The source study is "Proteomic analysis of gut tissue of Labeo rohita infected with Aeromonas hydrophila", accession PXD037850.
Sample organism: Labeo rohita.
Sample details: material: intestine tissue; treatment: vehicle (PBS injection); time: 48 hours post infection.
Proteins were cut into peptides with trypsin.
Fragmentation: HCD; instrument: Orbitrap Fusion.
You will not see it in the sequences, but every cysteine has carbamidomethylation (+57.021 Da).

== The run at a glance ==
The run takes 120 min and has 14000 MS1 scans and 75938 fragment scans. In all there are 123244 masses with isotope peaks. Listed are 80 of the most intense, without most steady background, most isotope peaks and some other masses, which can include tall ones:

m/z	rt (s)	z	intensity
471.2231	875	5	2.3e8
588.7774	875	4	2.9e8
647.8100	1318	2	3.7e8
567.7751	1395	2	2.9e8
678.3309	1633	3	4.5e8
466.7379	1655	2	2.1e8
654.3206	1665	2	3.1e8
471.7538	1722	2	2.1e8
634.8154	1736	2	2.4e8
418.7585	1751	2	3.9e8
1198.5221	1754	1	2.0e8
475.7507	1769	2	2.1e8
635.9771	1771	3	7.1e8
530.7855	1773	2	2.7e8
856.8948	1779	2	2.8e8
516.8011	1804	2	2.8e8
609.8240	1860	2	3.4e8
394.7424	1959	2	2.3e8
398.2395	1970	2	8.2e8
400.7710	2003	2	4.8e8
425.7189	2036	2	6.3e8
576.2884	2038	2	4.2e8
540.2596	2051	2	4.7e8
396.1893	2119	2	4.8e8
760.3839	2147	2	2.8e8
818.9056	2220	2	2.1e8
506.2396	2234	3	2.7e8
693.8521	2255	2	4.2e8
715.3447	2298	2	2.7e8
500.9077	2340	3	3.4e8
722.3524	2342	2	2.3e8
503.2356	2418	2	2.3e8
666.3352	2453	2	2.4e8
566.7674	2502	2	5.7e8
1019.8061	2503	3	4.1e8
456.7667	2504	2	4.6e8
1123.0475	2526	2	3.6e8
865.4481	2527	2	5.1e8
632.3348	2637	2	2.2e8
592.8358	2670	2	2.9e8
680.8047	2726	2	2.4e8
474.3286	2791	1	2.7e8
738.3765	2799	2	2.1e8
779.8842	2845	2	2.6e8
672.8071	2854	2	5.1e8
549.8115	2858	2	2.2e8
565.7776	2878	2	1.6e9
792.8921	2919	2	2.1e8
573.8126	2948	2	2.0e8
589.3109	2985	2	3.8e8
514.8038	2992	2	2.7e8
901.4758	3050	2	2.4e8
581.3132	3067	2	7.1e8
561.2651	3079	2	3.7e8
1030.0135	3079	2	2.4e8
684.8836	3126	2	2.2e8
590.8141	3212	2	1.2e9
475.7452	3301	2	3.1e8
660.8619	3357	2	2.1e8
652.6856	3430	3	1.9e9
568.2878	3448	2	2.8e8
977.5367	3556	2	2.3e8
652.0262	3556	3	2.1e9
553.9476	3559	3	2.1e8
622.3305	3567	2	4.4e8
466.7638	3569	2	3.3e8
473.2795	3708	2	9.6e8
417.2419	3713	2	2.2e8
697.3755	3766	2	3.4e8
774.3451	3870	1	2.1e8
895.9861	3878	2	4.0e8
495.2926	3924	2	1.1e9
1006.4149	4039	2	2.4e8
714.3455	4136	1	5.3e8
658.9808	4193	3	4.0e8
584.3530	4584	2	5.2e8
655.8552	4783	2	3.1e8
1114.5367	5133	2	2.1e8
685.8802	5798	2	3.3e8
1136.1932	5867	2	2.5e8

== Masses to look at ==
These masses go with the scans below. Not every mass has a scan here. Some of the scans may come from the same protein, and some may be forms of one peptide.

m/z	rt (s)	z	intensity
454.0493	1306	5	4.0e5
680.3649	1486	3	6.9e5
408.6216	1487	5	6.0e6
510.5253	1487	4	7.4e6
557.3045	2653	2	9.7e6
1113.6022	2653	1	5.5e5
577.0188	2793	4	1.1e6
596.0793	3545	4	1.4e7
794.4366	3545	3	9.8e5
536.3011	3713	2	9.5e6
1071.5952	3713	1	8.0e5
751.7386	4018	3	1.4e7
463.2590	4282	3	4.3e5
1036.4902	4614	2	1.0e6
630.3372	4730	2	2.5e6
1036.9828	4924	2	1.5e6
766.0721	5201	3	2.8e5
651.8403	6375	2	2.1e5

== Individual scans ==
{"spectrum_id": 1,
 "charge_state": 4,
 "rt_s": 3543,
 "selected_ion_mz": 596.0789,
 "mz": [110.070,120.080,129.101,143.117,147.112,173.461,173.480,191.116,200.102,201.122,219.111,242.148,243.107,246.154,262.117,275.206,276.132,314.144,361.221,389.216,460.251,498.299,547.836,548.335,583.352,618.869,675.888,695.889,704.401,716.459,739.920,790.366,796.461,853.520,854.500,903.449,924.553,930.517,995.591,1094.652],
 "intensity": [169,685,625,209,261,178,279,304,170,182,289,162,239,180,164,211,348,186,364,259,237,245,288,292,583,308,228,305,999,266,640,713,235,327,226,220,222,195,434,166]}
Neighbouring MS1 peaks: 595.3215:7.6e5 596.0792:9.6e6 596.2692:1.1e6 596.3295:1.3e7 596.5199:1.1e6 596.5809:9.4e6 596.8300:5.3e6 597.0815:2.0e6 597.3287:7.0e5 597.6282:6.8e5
Assignments: 147.112 (y1), 275.206 (y2), 716.459 (y7), 853.520 (y8), 924.553 (y9), 995.591 (y10), 498.299 (y10^2), 1094.652 (y11), 547.836 (y11^2), 583.352 (y12^2), 618.869 (y13^2), 675.888 (y14^2), 704.401 (y15^2), 739.920 (y16^2), 796.461 (y17^2), 219.111 (b2), 276.132 (b3), 389.216 (b4), 460.251 (b5), 790.366 (b8), 903.449 (b9), 129.101 (y1-H2O), 695.889 (y15-NH3^2), 191.116 (a2), 361.221 (a4), 200.102 (int AQ), 201.122 (int TV), 242.148 (int AGI), 243.107 (int AGN), 314.144 (int AGNA), 110.070 (H immonium), 120.080 (F immonium), 548.335 (y11^2 isotope)
Best candidate: FAGIAQSDLAGNAAVAAHGATVLKK (confidence 0.99)

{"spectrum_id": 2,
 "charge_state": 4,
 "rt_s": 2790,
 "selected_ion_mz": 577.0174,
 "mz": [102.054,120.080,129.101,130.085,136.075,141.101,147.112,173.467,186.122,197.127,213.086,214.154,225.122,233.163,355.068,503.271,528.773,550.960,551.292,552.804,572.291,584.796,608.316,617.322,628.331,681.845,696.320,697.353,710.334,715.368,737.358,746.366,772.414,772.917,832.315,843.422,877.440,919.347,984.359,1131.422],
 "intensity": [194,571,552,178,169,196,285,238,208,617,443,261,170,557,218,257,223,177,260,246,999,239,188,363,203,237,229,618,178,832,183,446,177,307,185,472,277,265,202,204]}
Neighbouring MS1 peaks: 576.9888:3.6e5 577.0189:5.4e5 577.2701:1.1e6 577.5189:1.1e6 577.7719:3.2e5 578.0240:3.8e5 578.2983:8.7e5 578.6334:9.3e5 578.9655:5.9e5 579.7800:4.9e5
Assignments: no assignments
Best candidate: none found

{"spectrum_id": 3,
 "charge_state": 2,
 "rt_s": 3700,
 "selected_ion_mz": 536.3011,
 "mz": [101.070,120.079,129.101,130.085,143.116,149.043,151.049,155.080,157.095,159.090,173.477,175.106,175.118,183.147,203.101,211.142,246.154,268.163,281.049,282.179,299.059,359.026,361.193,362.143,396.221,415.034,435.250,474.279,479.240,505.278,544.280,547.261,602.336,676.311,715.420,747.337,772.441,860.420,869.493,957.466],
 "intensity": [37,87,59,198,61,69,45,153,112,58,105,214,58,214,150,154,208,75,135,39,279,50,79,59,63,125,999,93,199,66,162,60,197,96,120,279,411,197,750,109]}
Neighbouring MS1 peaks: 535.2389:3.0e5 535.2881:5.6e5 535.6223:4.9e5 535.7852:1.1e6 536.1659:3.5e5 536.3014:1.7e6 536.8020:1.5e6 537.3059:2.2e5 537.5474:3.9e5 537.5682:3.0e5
Assignments: 175.118 (y1), 361.193 (y2), 474.279 (y3), 602.336 (y4), 715.420 (y5), 772.441 (y6), 869.493 (y7), 435.250 (y7^2), 203.101 (b2), 175.106 (a2), 155.080 (int PG), 268.163 (int PGL), 396.221 (int PGLQ), 101.070 (Q immonium), 159.090 (W immonium)
Best candidate: TTPGLQIWR (confidence 0.99)
Further peaks fit a co-eluting peptide: IPLAEWDAR (2+, m/z 535.79): 211.142 (b2), 246.154 (y2), 547.261 (y4), 747.337 (y6), 860.420 (y7), 957.466 (y8)

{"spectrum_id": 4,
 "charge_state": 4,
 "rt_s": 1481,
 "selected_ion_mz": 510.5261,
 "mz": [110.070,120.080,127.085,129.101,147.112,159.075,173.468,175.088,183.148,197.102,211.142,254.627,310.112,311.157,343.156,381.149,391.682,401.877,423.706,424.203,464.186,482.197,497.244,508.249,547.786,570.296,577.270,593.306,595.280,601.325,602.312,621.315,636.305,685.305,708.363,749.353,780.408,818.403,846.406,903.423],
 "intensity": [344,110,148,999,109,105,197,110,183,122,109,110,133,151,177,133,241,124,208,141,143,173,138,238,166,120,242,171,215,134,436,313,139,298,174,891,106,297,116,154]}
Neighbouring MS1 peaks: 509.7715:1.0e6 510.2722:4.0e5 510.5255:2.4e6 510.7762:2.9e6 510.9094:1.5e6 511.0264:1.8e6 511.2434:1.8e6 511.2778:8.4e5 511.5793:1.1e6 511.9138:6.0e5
Assignments: 147.112 (y1), 570.296 (y5), 497.244 (y9^2), 602.312 (y11^2), 401.877 (y11^3), 310.112 (b3), 381.149 (b4), 482.197 (b5), 595.280 (b6), 708.363 (b7), 129.101 (y1-H2O), 593.306 (y11-H2O^2), 464.186 (b5-H2O), 577.270 (b6-H2O), 110.070 (H immonium)
Best candidate: GDHATILKPLANTHANTHK (confidence 0.99)

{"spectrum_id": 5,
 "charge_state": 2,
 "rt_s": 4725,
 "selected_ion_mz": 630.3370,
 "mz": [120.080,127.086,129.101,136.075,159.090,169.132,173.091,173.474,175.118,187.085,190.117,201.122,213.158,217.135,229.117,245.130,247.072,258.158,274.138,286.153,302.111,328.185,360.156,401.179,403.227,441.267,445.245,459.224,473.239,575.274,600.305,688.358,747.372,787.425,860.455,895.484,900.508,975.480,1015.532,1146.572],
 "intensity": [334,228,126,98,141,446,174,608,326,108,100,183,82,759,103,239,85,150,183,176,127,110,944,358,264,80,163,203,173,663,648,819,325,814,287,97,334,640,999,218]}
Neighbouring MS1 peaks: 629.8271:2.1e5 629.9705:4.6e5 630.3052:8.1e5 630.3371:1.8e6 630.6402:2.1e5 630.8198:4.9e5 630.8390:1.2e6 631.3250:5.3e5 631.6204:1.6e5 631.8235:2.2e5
Assignments: 175.118 (y1), 403.227 (y3), 575.274 (y5), 688.358 (y6), 787.425 (y7), 900.508 (y8), 1015.532 (y9), 1146.572 (y10), 245.130 (b2), 360.156 (b3), 473.239 (b4), 217.135 (a2), 445.245 (a4), 201.122 (int DI-CO), 213.158 (int IV), 229.117 (int DI), 247.072 (int MD), 328.185 (int DIV), 441.267 (int DIVI), 459.224 (int MDIV)
Best candidate: IMDIVIGDIDR (confidence 0.99)
Further peaks fit a co-eluting peptide: VWDLFPEAQR (2+, m/z 630.82): 286.153 (b2), 401.179 (b3), 600.305 (y5), 747.372 (y6), 860.455 (y7), 975.480 (y8)

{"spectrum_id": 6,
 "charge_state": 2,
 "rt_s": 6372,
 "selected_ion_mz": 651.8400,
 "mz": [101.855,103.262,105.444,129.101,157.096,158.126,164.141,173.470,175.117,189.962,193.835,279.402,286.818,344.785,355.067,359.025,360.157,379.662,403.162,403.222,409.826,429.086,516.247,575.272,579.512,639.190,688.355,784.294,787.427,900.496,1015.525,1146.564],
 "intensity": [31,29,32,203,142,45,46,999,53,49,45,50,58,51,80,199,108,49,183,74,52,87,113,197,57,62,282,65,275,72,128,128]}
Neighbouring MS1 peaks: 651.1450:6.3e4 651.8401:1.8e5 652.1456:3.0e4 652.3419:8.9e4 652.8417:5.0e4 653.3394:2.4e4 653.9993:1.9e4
Against scan 5, the neutral mass is about 43.01 Da heavier. Recurring here: that scan's y1, y3, y5, y6, y7, y8, y9 and y10. Moved by the same mass: scan 5's b3 to 403.162, b4 to 516.247.
Assignments: 175.117 (y1), 403.222 (y3), 575.272 (y5), 688.355 (y6), 787.427 (y7), 900.496 (y8), 1015.525 (y9), 1146.564 (y10), 157.096 (b1), 403.162 (b3), 516.247 (b4), 129.101 (a1), 360.157 (int MDI)
Best candidate: (+43.01)-IMDIVIGDIDR (confidence 0.90)

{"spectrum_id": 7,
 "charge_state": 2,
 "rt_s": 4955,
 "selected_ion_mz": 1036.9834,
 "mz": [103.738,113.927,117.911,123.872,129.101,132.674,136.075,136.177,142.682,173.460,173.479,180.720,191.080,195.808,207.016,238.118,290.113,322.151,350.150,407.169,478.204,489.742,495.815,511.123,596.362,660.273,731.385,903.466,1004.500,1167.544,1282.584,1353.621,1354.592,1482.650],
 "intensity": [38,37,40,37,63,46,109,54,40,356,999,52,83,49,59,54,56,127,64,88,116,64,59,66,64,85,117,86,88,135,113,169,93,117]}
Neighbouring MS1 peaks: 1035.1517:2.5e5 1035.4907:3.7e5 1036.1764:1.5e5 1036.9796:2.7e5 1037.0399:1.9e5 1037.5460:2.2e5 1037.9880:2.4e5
Assignments: 903.466 (y9), 1004.500 (y10), 1167.544 (y11), 1282.584 (y12), 1353.621 (y13), 1482.650 (y14), 350.150 (b2), 407.169 (b3), 478.204 (b4), 322.151 (a2), 136.075 (Y immonium)
Best candidate: YWGAIEADYTGN(+0.98)GGEVLTR (confidence 0.75)

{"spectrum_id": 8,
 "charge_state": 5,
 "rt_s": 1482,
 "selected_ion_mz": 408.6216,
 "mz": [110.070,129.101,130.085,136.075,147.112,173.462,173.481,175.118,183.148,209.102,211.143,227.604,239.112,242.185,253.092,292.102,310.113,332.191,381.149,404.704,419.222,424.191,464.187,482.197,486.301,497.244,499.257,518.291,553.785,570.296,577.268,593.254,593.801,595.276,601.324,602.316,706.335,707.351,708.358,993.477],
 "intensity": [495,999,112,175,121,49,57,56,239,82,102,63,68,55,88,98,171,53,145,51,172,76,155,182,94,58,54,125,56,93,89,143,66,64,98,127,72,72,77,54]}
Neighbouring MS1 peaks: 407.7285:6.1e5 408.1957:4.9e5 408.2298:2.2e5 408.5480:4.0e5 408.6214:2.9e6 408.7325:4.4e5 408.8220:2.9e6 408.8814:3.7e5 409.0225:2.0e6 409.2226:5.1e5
The same neutral mass as scan 4, in a different charge state and at about the same time. The peaks in common include scan 4's b4, b5, b6, b7, y1, y5, y9^2 and y11^2.
Assignments: 147.112 (y1), 499.257 (y4), 570.296 (y5), 707.351 (y6), 404.704 (y7^2), 993.477 (y9), 497.244 (y9^2), 553.785 (y10^2), 602.316 (y11^2), 310.113 (b3), 381.149 (b4), 482.197 (b5), 595.276 (b6), 708.358 (b7), 129.101 (y1-H2O), 130.085 (y1-NH3), 593.801 (y11-NH3^2), 292.102 (b3-H2O), 464.187 (b5-H2O), 577.268 (b6-H2O), 183.148 (int PL-CO), 209.102 (int HA), 211.143 (int PL), 239.112 (int TH), 242.185 (int LK), 253.092 (int DH), 424.191 (int ANTH), 110.070 (H immonium)
Best candidate: GDHATILKPLANTHANTHK (confidence 0.99)

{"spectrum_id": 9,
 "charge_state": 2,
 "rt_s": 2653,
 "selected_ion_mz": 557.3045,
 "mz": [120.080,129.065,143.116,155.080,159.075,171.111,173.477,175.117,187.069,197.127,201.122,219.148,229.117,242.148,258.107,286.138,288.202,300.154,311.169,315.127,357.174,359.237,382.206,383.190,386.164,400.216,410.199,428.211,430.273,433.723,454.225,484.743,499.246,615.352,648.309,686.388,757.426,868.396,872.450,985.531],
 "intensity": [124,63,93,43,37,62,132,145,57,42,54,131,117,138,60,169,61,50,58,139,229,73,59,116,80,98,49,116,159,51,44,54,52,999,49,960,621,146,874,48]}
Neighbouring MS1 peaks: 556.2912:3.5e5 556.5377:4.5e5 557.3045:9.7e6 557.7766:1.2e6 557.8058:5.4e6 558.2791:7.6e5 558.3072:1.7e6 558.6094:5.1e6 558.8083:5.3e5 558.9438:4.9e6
Assignments: 175.117 (y1), 288.202 (y2), 359.237 (y3), 430.273 (y4), 615.352 (y6), 686.388 (y7), 757.426 (y8), 872.450 (y9), 985.531 (y10), 129.065 (b2), 242.148 (b3), 357.174 (b4), 428.211 (b5), 499.246 (b6), 410.199 (b5-H2O), 400.216 (a5), 143.116 (int GL-CO), 159.075 (int DA-CO), 171.111 (int GL), 187.069 (int DA), 201.122 (int LD-CO), 229.117 (int LD), 258.107 (int DAA), 286.138 (int GLD), 300.154 (int LDA), 315.127 (int DAAG)
Best candidate: AGLDAAGQAALR (confidence 0.99)

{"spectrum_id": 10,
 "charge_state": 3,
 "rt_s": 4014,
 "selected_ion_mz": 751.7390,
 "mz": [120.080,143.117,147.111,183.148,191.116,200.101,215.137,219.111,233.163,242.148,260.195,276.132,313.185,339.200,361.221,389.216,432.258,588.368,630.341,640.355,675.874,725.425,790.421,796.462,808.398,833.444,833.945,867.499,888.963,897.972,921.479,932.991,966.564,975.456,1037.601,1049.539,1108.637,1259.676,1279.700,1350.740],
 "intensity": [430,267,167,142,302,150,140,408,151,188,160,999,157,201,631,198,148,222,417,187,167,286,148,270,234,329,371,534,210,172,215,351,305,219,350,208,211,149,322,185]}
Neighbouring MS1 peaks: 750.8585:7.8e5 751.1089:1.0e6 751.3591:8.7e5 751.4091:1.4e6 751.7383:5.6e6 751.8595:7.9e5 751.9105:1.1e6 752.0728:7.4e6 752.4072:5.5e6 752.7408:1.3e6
Compared with scan 1, the neutral mass is about 128.09 Da lighter. The peaks in common include that scan's b2, b3, b4 and y1. Moved by the same mass: that scan's y7 to 588.368 (y6 here), y8 to 725.425 (y7 here), y9 to 796.462 (y8 here), y10 to 867.499 (y9 here), y11 to 966.564 (y10 here).
Assignments: 147.111 (y1), 260.195 (y2), 588.368 (y6), 725.425 (y7), 796.462 (y8), 867.499 (y9), 966.564 (y10), 1037.601 (y11), 1108.637 (y12), 1279.700 (y14), 640.355 (y14^2), 1350.740 (y15), 675.874 (y15^2), 833.444 (y18^2), 932.991 (y20^2), 219.111 (b2), 276.132 (b3), 389.216 (b4), 888.963 (y19-NH3^2), 191.116 (a2), 361.221 (a4), 200.101 (int AQ), 242.148 (int AGI), 313.185 (int IAQ), 120.080 (F immonium), 833.945 (y18^2 isotope)
Best candidate: FAGIAQSDLAGNAAVAAHGATVLK (confidence 0.99)
Further peaks fit a co-eluting peptide: IEPLQISSLSEASK (2+, m/z 751.41): 808.398 (y8), 921.479 (y9), 1049.539 (y10), 1259.676 (y12)

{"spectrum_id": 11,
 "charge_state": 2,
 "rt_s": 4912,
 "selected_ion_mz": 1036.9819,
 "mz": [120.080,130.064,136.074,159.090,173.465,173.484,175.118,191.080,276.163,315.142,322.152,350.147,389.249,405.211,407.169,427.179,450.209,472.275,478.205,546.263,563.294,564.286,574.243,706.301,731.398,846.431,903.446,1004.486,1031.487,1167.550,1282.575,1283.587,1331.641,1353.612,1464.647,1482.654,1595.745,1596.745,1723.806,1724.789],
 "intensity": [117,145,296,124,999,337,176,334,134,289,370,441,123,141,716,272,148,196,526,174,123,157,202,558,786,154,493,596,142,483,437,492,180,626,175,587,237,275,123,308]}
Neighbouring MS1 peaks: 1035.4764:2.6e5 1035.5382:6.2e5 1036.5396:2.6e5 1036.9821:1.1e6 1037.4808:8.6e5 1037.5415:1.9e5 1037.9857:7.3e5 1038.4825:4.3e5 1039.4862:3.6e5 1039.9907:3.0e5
Assignments: 175.118 (y1), 276.163 (y2), 389.249 (y3), 731.398 (y7), 846.431 (y8), 903.446 (y9), 1004.486 (y10), 1167.550 (y11), 1282.575 (y12), 1353.612 (y13), 1482.654 (y14), 1595.745 (y15), 1723.806 (y17), 350.147 (b2), 407.169 (b3), 478.205 (b4), 1464.647 (y14-H2O), 322.152 (a2), 450.209 (a4), 315.142 (int WGA), 136.074 (Y immonium), 159.090 (W immonium), 1283.587 (y12 isotope), 1596.745 (y15 isotope)
Best candidate: YWGAIEADYTGN(+0.98)GGEVLTR (confidence 0.99)

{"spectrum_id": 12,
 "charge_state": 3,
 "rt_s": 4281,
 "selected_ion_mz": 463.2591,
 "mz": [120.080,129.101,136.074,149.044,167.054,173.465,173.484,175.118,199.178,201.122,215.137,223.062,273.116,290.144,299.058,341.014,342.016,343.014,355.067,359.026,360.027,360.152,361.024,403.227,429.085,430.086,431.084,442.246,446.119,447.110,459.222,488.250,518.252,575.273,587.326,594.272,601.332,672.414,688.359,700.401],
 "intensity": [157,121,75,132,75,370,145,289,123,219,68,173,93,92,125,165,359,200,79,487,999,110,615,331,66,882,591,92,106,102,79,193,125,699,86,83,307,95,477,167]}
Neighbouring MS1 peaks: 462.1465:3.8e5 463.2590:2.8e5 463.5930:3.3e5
Against scan 5, the neutral mass is about 128.10 Da heavier. Recurring here: that scan's y1, y3, y5 and y6. Shifted by that mass: scan 5's b3 to 488.250 (b4 here), b4 to 601.332 (b5 here).
Assignments: 175.118 (y1), 290.144 (y2), 403.227 (y3), 518.252 (y4), 575.273 (y5), 688.359 (y6), 488.250 (b4), 601.332 (b5), 700.401 (b6), 273.116 (y2-NH3), 442.246 (y8-NH3^2), 459.222 (int MDIV)
Best candidate: KIMDIVIGDIDR (confidence 0.99)

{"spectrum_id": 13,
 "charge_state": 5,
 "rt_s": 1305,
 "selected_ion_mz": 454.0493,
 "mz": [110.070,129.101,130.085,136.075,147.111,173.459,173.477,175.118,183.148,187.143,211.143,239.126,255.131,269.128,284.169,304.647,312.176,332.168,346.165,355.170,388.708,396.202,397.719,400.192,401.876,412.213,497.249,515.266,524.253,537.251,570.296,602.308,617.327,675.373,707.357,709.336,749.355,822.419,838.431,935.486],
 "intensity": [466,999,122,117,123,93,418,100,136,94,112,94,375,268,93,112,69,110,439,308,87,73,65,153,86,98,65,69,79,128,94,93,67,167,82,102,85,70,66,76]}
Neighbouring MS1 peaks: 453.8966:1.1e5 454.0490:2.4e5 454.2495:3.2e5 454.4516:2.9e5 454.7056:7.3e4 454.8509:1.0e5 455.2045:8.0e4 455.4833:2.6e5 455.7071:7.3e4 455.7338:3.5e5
Against scan 4, this peptide measures about 227.13 Da heavier. The peaks in common include scan 4's y1, y5, y9^2, y11^2 and y11^3. Shifted by that mass: that scan's b3 to 537.251 (b5 here), b5 to 709.336 (b7 here), b6 to 822.419 (b8 here), b7 to 935.486 (b9 here).
Assignments: 147.111 (y1), 284.169 (y2), 570.296 (y5), 707.357 (y6), 497.249 (y9^2), 602.308 (y11^2), 401.876 (y11^3), 400.192 (b4), 537.251 (b5), 269.128 (b5^2), 304.647 (b6^2), 709.336 (b7), 355.170 (b7^2), 822.419 (b8), 935.486 (b9), 129.101 (y1-H2O), 130.085 (y1-NH3), 346.165 (b7-H2O^2), 183.148 (int PL-CO), 211.143 (int PL), 110.070 (H immonium)
Best candidate: ARGDHATILKPLANTHANTHK (confidence 0.99)

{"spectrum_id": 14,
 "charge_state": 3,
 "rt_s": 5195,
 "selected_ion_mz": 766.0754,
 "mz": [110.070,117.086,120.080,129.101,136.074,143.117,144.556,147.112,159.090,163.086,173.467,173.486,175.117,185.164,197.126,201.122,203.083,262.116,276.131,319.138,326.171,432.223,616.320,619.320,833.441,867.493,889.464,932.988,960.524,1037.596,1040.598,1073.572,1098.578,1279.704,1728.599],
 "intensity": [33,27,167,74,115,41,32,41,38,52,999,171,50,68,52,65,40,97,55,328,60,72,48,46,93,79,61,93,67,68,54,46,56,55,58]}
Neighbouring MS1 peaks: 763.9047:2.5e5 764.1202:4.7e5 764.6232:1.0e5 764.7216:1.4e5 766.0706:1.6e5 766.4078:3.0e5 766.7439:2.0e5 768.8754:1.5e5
Assignments: 147.112 (y1), 867.493 (y9), 1037.596 (y11), 1279.704 (y14), 833.441 (y18^2), 932.988 (y20^2), 262.116 (b2), 319.138 (b3), 432.223 (b4), 129.101 (y1-H2O), 163.086 (a1), 110.070 (H immonium), 120.080 (F immonium)
Best candidate: (+43.01)-FAGIAQSDLAGNAAVAAHGATVLK (confidence 0.40)

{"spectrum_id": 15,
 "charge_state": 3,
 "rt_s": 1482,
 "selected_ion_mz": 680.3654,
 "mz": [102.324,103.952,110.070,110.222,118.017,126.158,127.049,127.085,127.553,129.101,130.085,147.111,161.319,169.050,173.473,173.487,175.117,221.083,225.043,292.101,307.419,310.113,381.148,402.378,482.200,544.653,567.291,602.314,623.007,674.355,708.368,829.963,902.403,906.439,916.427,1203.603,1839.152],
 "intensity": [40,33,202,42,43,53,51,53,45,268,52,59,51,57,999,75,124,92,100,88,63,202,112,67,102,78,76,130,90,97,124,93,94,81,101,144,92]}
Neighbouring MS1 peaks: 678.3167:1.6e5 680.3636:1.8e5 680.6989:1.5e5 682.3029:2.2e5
Same neutral mass as scan 4, at another charge and at about the same time. Recurring here: that scan's b3, b4, b5, b7, y1 and y11^2.
Assignments: 147.111 (y1), 1203.603 (y11), 602.314 (y11^2), 829.963 (y15^2), 623.007 (y17^3), 310.113 (b3), 381.148 (b4), 482.200 (b5), 708.368 (b7), 129.101 (y1-H2O), 130.085 (y1-NH3), 292.101 (b3-H2O), 674.355 (parent-H2O^3), 110.070 (H immonium)
Best candidate: GDHATILKPLANTHANTHK (confidence 0.90)

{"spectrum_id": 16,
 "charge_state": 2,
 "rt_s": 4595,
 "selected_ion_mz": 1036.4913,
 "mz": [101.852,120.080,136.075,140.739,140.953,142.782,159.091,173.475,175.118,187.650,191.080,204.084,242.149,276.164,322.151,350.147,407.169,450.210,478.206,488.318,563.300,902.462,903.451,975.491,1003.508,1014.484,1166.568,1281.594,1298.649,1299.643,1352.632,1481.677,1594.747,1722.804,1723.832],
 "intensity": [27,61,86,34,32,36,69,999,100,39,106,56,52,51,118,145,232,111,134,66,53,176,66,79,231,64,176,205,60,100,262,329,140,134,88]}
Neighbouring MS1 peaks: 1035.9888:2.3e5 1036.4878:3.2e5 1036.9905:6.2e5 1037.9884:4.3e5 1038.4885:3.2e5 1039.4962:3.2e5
Compared with scan 11, the neutral mass is about 0.98 Da lighter. Recurring here: scan 11's b2, b3, b4, y1 and y2. Moved by the same mass: scan 11's y9 to 902.462, y10 to 1003.508, y11 to 1166.568, y12 to 1281.594, y13 to 1352.632.
Assignments: 175.118 (y1), 276.164 (y2), 488.318 (y4), 902.462 (y9), 1003.508 (y10), 1166.568 (y11), 1281.594 (y12), 1352.632 (y13), 1481.677 (y14), 1594.747 (y15), 1722.804 (y17), 350.147 (b2), 407.169 (b3), 478.206 (b4), 322.151 (a2), 450.210 (a4), 242.149 (int GAI), 136.075 (Y immonium), 159.091 (W immonium)
Best candidate: YWGAIEADYTGNGGEVLTR (confidence 0.99)

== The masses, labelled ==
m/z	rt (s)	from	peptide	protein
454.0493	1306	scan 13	ARGDHATILKPLANTHANTHK	Myoglobin (A0A498NDP2)
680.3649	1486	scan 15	GDHATILKPLANTHANTHK	Myoglobin (A0A498NDP2)
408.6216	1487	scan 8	GDHATILKPLANTHANTHK	Myoglobin (A0A498NDP2)
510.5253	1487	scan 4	GDHATILKPLANTHANTHK	Myoglobin (A0A498NDP2)
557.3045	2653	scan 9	AGLDAAGQAALR	Myoglobin (A0A498NDP2)
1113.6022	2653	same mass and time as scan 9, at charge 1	AGLDAAGQAALR	Myoglobin (A0A498NDP2)
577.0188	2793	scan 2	not assigned	-
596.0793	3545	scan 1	FAGIAQSDLAGNAAVAAHGATVLKK	Myoglobin (A0A498NDP2)
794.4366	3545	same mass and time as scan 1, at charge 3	FAGIAQSDLAGNAAVAAHGATVLKK	Myoglobin (A0A498NDP2)
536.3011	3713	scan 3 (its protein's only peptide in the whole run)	TTPGLQIWR	Villin-1 (A0A498LRR3) (rests on one peptide)
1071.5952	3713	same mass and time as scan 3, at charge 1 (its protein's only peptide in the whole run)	TTPGLQIWR	Villin-1 (A0A498LRR3) (rests on one peptide)
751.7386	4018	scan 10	FAGIAQSDLAGNAAVAAHGATVLK	Myoglobin (A0A498NDP2)
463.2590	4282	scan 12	KIMDIVIGDIDR	Myoglobin (A0A498NDP2)
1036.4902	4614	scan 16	YWGAIEADYTGNGGEVLTR	Myoglobin (A0A498NDP2)
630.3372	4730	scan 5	IMDIVIGDIDR	Myoglobin (A0A498NDP2)
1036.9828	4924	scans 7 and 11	YWGAIEADYTGN(+0.98)GGEVLTR	Myoglobin (A0A498NDP2)
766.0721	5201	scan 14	(+43.01)-FAGIAQSDLAGNAAVAAHGATVLK (only a guess)	Myoglobin (A0A498NDP2), if the peptide is right
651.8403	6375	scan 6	(+43.01)-IMDIVIGDIDR	Myoglobin (A0A498NDP2)

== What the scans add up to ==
- Scans 1, 4, 5, 6, 8, 9, 10, 11, 12, 13, 15 and 16: 8 peptides of Myoglobin (ROHU_018414, A0A498NDP2). These scans cover residues 53-71, 86-110, 117-137 and 158-181 of its 190 residues. Scans 7 and 14 may belong here too.